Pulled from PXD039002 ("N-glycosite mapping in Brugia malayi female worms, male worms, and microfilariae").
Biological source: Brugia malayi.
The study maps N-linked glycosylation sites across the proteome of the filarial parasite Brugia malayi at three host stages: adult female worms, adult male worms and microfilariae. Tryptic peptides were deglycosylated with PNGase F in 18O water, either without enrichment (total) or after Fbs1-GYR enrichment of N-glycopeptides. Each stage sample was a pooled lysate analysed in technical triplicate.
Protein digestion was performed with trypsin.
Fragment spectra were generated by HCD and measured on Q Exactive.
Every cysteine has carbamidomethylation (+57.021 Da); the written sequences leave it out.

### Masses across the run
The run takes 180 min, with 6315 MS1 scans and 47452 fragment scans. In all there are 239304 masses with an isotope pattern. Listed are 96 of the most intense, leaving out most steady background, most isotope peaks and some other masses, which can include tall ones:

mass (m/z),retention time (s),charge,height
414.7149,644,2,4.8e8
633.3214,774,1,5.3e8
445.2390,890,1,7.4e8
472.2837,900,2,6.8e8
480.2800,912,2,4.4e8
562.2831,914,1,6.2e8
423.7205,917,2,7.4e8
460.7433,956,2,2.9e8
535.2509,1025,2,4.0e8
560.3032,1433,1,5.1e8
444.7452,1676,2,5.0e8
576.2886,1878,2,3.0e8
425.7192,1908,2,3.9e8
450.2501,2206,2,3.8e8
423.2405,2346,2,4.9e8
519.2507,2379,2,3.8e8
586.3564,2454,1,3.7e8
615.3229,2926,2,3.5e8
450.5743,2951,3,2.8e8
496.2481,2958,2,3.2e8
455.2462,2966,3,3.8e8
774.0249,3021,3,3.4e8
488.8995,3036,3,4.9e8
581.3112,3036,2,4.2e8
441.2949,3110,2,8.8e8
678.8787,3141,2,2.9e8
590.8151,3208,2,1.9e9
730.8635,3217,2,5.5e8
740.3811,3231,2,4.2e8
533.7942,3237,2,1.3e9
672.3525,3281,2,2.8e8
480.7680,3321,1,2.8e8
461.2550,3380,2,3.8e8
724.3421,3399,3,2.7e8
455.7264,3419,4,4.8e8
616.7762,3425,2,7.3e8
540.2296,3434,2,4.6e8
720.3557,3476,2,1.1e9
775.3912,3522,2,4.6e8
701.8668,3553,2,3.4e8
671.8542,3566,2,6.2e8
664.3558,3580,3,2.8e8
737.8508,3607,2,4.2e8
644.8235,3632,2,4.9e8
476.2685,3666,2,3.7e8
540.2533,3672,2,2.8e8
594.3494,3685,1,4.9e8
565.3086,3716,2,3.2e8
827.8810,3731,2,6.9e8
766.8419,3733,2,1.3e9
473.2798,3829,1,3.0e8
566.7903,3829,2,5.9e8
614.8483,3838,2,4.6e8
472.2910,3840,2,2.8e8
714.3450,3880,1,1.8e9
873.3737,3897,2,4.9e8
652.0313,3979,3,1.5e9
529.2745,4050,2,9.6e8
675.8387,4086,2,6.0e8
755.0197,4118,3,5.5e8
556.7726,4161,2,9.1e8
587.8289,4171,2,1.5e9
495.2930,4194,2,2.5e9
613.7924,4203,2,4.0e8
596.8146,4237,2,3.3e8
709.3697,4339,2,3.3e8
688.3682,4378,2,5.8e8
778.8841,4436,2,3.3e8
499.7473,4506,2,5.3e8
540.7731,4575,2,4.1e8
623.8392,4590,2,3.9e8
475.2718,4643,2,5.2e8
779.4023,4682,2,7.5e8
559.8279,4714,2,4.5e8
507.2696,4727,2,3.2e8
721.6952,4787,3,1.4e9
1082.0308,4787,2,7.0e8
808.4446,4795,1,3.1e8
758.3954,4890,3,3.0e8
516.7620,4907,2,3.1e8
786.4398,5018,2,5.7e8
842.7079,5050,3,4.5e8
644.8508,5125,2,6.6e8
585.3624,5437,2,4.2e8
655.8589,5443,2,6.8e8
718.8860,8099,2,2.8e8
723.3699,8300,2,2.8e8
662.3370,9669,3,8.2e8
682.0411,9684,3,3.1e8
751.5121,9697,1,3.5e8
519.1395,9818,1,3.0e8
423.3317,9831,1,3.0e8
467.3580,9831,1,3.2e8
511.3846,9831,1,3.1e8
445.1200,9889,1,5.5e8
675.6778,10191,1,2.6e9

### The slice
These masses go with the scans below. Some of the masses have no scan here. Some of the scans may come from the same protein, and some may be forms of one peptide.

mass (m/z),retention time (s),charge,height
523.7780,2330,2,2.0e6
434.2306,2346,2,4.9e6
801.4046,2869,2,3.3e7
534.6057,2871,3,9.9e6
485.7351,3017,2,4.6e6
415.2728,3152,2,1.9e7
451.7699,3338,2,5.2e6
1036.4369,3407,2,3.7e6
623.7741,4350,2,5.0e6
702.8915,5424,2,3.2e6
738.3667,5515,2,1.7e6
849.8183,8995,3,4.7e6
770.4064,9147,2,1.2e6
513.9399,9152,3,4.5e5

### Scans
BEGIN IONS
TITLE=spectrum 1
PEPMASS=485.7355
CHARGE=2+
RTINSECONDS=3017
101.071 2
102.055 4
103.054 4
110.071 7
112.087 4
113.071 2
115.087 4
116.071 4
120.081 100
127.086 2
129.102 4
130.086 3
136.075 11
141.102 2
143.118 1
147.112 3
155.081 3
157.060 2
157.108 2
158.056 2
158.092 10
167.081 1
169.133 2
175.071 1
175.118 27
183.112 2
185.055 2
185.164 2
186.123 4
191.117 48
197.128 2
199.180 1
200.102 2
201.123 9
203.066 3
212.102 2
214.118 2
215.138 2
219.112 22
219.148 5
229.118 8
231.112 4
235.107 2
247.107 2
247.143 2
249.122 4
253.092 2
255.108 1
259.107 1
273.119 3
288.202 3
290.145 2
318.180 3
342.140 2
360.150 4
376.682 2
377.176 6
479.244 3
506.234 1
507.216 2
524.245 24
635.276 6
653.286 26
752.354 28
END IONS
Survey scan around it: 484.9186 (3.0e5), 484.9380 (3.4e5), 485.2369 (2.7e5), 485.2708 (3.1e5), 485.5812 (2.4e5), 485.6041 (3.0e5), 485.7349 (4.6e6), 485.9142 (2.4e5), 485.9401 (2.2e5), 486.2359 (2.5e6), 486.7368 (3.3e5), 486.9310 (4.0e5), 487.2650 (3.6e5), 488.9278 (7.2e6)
Suggested sequence: AFVEFSDR
Confidence: firm, 99%
Other contenders: none in contention
Peak assignments: imm. E 102.06, imm. R-NH3 112.09, imm. F 120.08, y1-H2O 157.11, y1-NH3 158.09, int(SD-CO) 175.07, y1 175.12, int(SD-H2O) 185.06, a2 191.12, int(VE-CO) 201.12, int(SD) 203.07, b2 219.11, int(FV-CO) 219.15, int(VE) 229.12, int(FS) 235.11, int(FV) 247.14, y2-NH3 273.12, y2 290.15, b3 318.18, y3-NH3 360.15, y6 2+ 376.68, y3 377.18, y4-H2O 506.23, y4-NH3 507.22, y4 524.25, y5-H2O 635.28, y5 653.29, y6 752.35

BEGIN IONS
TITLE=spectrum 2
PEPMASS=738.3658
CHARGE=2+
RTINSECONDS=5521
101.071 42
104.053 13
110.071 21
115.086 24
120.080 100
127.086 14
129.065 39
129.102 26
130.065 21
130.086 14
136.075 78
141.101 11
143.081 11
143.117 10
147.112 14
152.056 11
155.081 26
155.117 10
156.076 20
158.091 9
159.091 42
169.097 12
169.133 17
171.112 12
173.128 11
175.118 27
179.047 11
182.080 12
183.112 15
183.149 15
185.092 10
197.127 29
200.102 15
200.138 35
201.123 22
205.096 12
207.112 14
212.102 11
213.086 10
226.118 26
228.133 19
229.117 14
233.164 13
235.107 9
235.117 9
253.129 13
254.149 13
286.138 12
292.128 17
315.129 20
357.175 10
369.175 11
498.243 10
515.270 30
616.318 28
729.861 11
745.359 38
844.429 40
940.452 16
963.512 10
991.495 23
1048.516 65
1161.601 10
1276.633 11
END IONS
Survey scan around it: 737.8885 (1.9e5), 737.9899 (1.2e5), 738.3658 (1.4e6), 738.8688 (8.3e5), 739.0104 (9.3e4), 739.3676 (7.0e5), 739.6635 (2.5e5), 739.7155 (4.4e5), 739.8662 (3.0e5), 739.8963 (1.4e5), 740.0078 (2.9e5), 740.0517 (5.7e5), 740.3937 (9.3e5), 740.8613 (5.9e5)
Suggested sequence: GAADLGFVETPWGR
Confidence: firm, 99%
Other contenders: none in contention
Peak assignments: a2 101.07, int(AA-CO) 115.09, imm. F 120.08, b2 129.07, int(AA) 143.08, int(LG-CO) 143.12, y1-NH3 158.09, imm. W 159.09, int(LG) 171.11, y1 175.12, b3 200.10, int(DL-CO) 201.12, int(GF) 205.10, int(DL) 229.12, int(DLG) 286.14, b4 315.13, int(ADLG) 357.18, y4-NH3 498.24, y4 515.27, y5 616.32, y6 745.36, y7 844.43, y8 991.50, y9 1048.52, y10 1161.60, y11 1276.63

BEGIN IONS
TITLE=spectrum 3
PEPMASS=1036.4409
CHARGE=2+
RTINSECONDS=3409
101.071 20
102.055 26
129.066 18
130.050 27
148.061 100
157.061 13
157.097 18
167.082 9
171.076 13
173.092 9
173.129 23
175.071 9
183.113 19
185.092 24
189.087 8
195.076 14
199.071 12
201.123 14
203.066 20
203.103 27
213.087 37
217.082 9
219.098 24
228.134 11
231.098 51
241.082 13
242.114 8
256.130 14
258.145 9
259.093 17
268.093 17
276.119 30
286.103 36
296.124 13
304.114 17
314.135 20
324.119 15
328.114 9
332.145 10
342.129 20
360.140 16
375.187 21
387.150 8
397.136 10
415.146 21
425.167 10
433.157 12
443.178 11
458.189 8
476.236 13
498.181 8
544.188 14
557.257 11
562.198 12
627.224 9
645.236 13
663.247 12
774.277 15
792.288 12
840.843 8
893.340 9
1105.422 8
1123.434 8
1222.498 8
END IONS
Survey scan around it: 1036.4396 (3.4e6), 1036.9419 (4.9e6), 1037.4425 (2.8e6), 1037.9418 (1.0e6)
Suggested sequence: SDTEETETTEVDSTATVGAE
Confidence: firm, 99%
Other contenders: none in contention
Peak assignments: int(GA-CO) 101.07, imm. E 102.06, int(GA) 129.07, y1-H2O 130.05, y1 148.06, int(VG) 157.10, int(ST-H2O) 171.08, int(TA) 173.09, int(TV-CO) 173.13, a2 175.07, int(TV-H2O) 183.11, int(TT-H2O) 185.09, int(ST) 189.09, int(DT-H2O) 199.07, int(TV) 201.12, b2 203.07, int(TT) 203.10, int(TE-H2O) 213.09, int(DT) 217.08, y2 219.10, int(VGA) 228.13, int(TE) 231.10, int(EE-H2O) 241.08, int(TVG) 258.15, int(EE) 259.09, y3 276.12, b3-H2O 286.10, b3 304.11, int(TET-H2O) 314.14, int(TET) 332.15, int(TEE-H2O) 342.13, int(TEE) 360.14, y4 375.19, b4-H2O 415.15, b4 433.16, y5 476.24, b5-H2O 544.19, b5 562.20, b6-H2O 645.24, b6 663.25, b7-H2O 774.28, b7 792.29, b8 893.34, b10-H2O 1105.42, b10 1123.43, b11 1222.50

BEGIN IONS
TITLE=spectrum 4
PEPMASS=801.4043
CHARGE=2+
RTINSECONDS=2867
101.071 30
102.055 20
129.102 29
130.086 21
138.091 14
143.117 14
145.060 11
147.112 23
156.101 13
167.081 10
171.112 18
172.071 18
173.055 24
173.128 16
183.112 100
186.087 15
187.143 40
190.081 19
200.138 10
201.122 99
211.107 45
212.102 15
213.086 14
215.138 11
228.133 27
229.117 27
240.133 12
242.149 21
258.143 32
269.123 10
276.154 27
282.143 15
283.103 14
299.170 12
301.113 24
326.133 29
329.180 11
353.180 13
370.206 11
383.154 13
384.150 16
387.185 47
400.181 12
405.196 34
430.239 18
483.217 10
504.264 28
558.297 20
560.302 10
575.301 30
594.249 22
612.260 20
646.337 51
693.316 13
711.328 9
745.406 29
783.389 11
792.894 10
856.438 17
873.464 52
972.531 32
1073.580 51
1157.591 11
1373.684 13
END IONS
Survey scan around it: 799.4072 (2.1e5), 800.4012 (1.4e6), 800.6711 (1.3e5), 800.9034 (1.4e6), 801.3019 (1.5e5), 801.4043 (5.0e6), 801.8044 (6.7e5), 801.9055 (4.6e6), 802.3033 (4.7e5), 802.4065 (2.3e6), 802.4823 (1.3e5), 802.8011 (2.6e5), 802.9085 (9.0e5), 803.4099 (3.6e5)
Suggested sequence: EVDGQTVQVAAVEEK
Confidence: firm, 99%
Other contenders: none in contention
Peak assignments: imm. Q 101.07, a1 102.06, y1-H2O 129.10, y1-NH3 130.09, int(VA-CO) 143.12, int(DG-CO) 145.06, y1 147.11, int(VA) 171.11, int(DG) 173.06, int(GQ) 186.09, int(VQ-CO) 200.14, a2 201.12, b2-H2O 211.11, int(VQ) 228.13, b2 229.12, int(VAA) 242.15, y2-H2O 258.14, y2 276.15, int(QVA) 299.17, int(DGQ) 301.11, b3-H2O 326.13, int(QTV) 329.18, int(QVAA) 370.21, b4-H2O 383.15, y3-H2O 387.19, int(VDGQ) 400.18, y3 405.20, y4 504.26, y5 575.30, b6-H2O 612.26, y6 646.34, b7-H2O 711.33, y7 745.41, prec-NH3 2+ 792.89, y8-NH3 856.44, y8 873.46, y9 972.53, y10 1073.58, y13 1373.68

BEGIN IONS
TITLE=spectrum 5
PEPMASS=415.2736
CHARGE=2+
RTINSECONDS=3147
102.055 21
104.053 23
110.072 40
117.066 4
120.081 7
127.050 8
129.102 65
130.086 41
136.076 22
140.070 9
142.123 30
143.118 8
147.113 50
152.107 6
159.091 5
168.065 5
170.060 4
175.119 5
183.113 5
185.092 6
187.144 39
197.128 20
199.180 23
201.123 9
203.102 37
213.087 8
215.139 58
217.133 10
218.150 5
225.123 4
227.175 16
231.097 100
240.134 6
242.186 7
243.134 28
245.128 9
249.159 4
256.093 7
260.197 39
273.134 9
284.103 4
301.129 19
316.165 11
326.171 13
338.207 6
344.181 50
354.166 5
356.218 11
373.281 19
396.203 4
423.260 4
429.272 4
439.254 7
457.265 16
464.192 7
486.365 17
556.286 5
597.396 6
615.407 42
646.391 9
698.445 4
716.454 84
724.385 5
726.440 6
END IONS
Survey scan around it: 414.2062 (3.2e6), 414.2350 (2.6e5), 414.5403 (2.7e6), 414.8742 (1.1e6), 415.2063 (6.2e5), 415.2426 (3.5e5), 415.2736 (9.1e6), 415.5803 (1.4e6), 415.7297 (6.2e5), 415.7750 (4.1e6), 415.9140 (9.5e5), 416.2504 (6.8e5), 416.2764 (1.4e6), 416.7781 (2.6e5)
Suggested sequence: ITEILLK
Confidence: good, 95%
Other contenders: none in contention
Peak assignments: imm. E 102.06, y1-H2O 129.10, y1-NH3 130.09, y1 147.11, a2 187.14, b2-H2O 197.13, int(IL-CO) 199.18, int(TE-CO) 203.10, int(TE-H2O) 213.09, b2 215.14, int(EI-H2O) 225.12, int(IL) 227.18, int(TE) 231.10, y2-H2O 242.19, int(EI) 243.13, y2 260.20, b3-H2O 326.17, int(EIL-H2O) 338.21, b3 344.18, int(EIL) 356.22, y3 373.28, a4 429.27, b4-H2O 439.25, b4 457.27, y4 486.37, y5-H2O 597.40, y5 615.41, y6-H2O 698.45, y6 716.45

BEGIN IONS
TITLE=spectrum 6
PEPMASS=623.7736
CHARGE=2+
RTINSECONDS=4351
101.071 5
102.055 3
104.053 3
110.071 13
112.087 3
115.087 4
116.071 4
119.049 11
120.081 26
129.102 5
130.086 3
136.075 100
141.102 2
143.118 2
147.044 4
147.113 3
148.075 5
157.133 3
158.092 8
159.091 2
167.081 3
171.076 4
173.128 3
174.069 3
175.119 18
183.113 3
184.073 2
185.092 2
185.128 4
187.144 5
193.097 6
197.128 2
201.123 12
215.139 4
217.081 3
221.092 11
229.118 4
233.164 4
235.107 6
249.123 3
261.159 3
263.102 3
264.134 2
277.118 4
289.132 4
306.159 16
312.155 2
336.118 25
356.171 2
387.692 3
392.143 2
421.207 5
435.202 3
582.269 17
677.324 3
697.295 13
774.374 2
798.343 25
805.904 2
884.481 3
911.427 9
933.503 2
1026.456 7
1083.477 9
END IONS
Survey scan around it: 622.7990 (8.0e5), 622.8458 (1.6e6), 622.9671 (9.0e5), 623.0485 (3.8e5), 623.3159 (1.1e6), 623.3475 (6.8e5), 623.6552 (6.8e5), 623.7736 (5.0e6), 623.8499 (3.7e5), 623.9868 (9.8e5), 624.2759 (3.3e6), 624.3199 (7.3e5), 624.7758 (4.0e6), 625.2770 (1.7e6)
Suggested sequence: YGDLTDFEMR
Confidence: firm, 99%
Other contenders: none in contention
Peak assignments: imm. E 102.06, imm. M 104.05, imm. R-NH3 112.09, imm. F 120.08, imm. Y 136.08, y1-NH3 158.09, y1 175.12, int(LT-CO) 187.14, a2 193.10, int(LT-H2O) 197.13, int(DL-CO) 201.12, int(LT) 215.14, int(TD) 217.08, b2 221.09, int(DL) 229.12, int(DF-CO) 235.11, int(FE-CO) 249.12, int(DF) 263.10, int(FE) 277.12, y2-NH3 289.13, y2 306.16, b3 336.12, int(DFE) 392.14, y3 435.20, y4 582.27, y5 697.30, y6 798.34, y7 911.43, y8 1026.46, y9 1083.48

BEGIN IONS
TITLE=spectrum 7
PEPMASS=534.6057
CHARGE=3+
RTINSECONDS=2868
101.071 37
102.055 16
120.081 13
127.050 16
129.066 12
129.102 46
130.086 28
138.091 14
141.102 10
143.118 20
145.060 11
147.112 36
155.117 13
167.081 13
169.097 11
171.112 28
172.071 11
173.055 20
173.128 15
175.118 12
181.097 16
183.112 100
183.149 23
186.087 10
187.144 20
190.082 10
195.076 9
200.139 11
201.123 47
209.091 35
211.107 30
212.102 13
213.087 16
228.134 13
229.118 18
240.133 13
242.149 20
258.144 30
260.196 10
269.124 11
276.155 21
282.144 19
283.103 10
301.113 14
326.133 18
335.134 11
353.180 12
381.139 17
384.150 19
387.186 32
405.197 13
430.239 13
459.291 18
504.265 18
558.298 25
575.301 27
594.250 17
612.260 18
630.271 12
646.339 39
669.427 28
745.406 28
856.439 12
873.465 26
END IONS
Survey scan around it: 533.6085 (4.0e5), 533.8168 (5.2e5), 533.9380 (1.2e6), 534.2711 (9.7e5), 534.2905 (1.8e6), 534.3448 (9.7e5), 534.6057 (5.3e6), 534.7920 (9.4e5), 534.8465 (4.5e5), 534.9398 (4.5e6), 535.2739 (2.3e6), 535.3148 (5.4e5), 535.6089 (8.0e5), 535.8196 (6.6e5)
Same neutral mass as scan 4, at another charge and at about the same time. The peaks in common include scan 4's y1, y2, y3, y4, y5, y6, y7 and y8.
Suggested sequence: EVDGQTVQVAAVEEK
Confidence: firm, 99%
Other contenders: none in contention
Peak assignments: imm. Q 101.07, a1 102.06, y1-H2O 129.10, y1-NH3 130.09, y1 147.11, a2 201.12, b2-H2O 211.11, b2 229.12, int(VAA) 242.15, y2-H2O 258.14, y2 276.16, int(DGQ) 301.11, b3-H2O 326.13, y3-H2O 387.19, y3 405.20, y4 504.27, y5 575.30, b6-H2O 612.26, b6 630.27, y6 646.34, y7 745.41, y8-NH3 856.44, y8 873.47

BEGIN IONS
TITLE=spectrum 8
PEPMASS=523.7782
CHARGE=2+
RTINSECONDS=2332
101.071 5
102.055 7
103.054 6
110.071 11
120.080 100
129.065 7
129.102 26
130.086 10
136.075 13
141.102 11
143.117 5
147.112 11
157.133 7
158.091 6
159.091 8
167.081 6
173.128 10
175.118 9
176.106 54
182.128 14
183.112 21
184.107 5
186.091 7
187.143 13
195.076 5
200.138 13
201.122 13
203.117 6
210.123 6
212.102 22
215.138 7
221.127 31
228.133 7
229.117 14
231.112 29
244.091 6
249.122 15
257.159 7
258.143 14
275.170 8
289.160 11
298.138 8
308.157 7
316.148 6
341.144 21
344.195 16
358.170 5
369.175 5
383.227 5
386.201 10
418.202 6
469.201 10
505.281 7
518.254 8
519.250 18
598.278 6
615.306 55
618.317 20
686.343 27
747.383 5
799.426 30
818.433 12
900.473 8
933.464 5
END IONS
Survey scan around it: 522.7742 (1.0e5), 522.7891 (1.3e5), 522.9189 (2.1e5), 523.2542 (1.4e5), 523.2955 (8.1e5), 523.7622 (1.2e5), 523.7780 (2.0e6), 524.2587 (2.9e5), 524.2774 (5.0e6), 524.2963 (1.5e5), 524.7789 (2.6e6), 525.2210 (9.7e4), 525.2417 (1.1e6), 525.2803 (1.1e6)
Suggested sequence: LDSLVTEGGR
Confidence: good, 90%
Other contenders: none in contention
Peak assignments: imm. E 102.06, y1-NH3 158.09, y1 175.12, a2 201.12, b2 229.12, y3 289.16, b3-H2O 298.14, b3 316.15, y4 418.20, y5 519.25, y6 618.32, y8 818.43, y9 933.46

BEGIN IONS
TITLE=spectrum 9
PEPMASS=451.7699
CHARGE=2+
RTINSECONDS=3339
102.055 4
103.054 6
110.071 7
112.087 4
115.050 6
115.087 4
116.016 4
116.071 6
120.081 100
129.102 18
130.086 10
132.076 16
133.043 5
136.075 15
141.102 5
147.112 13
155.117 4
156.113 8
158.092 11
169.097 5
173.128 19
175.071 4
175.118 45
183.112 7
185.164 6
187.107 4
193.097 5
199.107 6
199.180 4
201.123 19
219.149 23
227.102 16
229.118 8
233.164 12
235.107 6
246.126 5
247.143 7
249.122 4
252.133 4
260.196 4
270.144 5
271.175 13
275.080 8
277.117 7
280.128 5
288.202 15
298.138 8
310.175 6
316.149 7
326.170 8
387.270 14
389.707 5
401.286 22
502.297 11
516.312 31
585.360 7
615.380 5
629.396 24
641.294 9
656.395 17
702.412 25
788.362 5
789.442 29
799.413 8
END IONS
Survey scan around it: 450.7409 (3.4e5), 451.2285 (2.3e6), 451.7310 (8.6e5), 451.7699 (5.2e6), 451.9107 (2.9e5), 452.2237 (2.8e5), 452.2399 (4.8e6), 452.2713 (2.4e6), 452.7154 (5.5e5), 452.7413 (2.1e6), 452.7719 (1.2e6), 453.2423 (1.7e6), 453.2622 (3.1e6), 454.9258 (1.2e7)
Suggested sequence: ISSLDVLR
Confidence: firm, 99%
Other contenders: none in contention
Peak assignments: imm. R-NH3 112.09, y1-NH3 158.09, a2 173.13, y1 175.12, b2-H2O 183.11, b2 201.12, b3-H2O 270.14, y2-NH3 271.18, y2 288.20, int(SLD-H2O) 298.14, int(SLD) 316.15, y3 387.27, y4 502.30, y5 615.38, y6 702.41, y7 789.44

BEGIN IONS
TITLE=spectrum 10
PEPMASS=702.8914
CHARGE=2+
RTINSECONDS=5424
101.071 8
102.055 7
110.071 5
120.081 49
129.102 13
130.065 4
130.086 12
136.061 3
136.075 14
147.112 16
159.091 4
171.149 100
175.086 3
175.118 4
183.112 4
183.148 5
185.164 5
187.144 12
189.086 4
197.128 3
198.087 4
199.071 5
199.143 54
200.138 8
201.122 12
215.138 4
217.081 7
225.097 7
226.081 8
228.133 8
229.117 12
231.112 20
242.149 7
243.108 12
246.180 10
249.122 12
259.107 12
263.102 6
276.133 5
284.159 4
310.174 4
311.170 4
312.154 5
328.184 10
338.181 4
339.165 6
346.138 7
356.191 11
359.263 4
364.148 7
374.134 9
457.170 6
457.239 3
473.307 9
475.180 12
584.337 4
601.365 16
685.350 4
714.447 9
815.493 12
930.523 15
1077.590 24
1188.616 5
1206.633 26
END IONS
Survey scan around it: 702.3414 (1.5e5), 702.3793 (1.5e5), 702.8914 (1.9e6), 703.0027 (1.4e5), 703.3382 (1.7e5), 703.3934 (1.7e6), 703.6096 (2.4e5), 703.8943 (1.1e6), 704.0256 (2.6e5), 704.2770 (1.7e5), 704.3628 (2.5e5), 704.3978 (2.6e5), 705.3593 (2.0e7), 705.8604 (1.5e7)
Suggested sequence: VVEFDTIQNLVK
Confidence: firm, 99%
Other contenders: none in contention
Peak assignments: imm. Q 101.07, imm. E 102.06, imm. F 120.08, y1-H2O 129.10, y1-NH3 130.09, y1 147.11, a2 171.15, int(TI-CO) 187.14, int(DT-CO) 189.09, int(TI-H2O) 197.13, int(DT-H2O) 199.07, b2 199.14, int(NL-CO) 200.14, int(VE-CO) 201.12, int(TI) 215.14, int(DT) 217.08, int(NL) 228.13, int(VE) 229.12, int(IQ) 242.15, int(QN) 243.11, y2 246.18, int(FD) 263.10, b3-H2O 310.17, b3 328.18, int(FDT-H2O) 346.14, int(IQN) 356.19, y3 359.26, int(FDT) 364.15, b4-H2O 457.24, y4 473.31, y5-NH3 584.34, y5 601.37, y6 714.45, y7 815.49, y8 930.52, y9 1077.59, y10-H2O 1188.62, y10 1206.63

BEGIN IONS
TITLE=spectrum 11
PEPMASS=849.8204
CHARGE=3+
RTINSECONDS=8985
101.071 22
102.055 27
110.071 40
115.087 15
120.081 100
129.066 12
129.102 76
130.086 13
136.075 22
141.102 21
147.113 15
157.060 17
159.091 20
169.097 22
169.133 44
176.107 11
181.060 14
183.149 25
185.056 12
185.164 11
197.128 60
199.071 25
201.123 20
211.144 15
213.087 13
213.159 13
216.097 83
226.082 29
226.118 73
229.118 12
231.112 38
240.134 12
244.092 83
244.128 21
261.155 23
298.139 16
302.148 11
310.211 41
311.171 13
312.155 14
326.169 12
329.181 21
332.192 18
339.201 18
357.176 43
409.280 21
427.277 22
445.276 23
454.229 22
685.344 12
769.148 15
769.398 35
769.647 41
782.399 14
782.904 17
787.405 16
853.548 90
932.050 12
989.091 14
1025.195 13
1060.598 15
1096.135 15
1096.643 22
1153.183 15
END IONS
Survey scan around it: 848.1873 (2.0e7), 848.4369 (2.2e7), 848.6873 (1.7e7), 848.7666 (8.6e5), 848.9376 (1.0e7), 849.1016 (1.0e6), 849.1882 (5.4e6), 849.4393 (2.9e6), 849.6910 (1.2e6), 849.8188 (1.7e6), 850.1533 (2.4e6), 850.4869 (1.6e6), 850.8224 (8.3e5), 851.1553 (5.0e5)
Suggested sequence: NELSQLLDKPQLDSIPVLVLANK
Confidence: good, 90%
Other contenders: none in contention
Peak assignments: imm. Q 101.07, imm. E 102.06, y1-H2O 129.10, y1-NH3 130.09, y1 147.11, a2 216.10, b2-H2O 226.08, b2 244.09, y2-NH3 244.13, y2 261.16, int(IPV) 310.21, a3 329.18, y3 332.19, int(PQL) 339.20, b3 357.18, int(PVLV) 409.28, y8 2+ 427.28, y4 445.28, int(PQLD) 454.23, b6 685.34, b14-H2O 2+ 782.40, b14-H2O 2+ isotope 782.90, y8 853.55, y17 2+ 932.05, y20 2+ 1096.14, y20 2+ isotope 1096.64

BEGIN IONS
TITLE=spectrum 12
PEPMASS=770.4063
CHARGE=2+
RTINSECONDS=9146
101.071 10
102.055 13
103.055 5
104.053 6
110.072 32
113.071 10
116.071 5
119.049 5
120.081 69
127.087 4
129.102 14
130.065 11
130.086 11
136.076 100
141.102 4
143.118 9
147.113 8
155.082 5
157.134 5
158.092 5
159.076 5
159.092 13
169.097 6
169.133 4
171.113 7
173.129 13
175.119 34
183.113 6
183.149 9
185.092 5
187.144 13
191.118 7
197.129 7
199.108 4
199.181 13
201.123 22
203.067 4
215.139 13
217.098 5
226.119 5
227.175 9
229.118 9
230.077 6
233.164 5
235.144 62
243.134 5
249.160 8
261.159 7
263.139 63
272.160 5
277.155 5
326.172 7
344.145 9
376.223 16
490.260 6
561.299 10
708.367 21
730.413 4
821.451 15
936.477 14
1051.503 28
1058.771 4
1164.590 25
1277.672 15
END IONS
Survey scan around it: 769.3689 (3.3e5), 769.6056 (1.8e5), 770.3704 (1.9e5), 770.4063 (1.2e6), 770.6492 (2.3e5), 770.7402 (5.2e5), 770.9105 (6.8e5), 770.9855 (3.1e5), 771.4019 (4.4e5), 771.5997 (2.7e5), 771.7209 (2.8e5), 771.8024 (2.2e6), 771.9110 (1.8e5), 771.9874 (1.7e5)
Suggested sequence: VYLLDDIFASLDR
Confidence: firm, 99%
Other contenders: none in contention
Peak assignments: imm. F 120.08, imm. Y 136.08, y1-NH3 158.09, int(AS) 159.08, int(SL-CO) 173.13, y1 175.12, int(SL-H2O) 183.11, int(LL-CO) 199.18, int(SL) 201.12, int(LL) 227.18, int(LD) 229.12, int(IF-CO) 233.16, a2 235.14, int(YL-CO) 249.16, int(IF) 261.16, b2 263.14, int(ASL) 272.16, int(YL) 277.16, int(LDD) 344.15, b3 376.22, y4 490.26, y5 561.30, y6 708.37, y7 821.45, y8 936.48, y9 1051.50, y10 1164.59, y11 1277.67

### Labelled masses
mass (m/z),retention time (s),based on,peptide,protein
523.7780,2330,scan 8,LDSLVTEGGR,Bma-mrp-5
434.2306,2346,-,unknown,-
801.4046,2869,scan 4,EVDGQTVQVAAVEEK,bma-rsp-5
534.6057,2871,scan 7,EVDGQTVQVAAVEEK,bma-rsp-5
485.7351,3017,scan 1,AFVEFSDR,bma-rsp-5
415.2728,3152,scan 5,ITEILLK,bma-rsp-5
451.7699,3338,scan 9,ISSLDVLR,bma-rbm-5
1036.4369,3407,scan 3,SDTEETETTEVDSTATVGAE,bma-rsp-5
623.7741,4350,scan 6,YGDLTDFEMR,bma-rsp-5
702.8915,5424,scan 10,VVEFDTIQNLVK,Bma-mrp-5
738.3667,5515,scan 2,GAADLGFVETPWGR,bma-rbm-5
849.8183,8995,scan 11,NELSQLLDKPQLDSIPVLVLANK,Bma-arl-8
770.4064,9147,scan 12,VYLLDDIFASLDR,Bma-mrp-5
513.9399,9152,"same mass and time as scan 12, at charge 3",VYLLDDIFASLDR,Bma-mrp-5

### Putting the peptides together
- Scans 1, 3, 4, 5, 6 and 7: 5 peptides of BMA-RSP-5 (bma-rsp-5, A0A0J9XY87). These scans cover residues 29-35, 39-46, 219-228, 254-268 and 386-405 of its 405 residues.
- Scans 2 and 9: 2 peptides of Bm5673 (bma-rbm-5, A0A0H5S442). These scans cover residues 290-297 and 488-501 of its 911 residues.
- Scans 8, 10 and 12: 3 peptides of Uncharacterized protein (Bma-mrp-5, A0A4E9EZH1). These scans cover residues 642-654, 1274-1283 and 1360-1371 of its 1474 residues.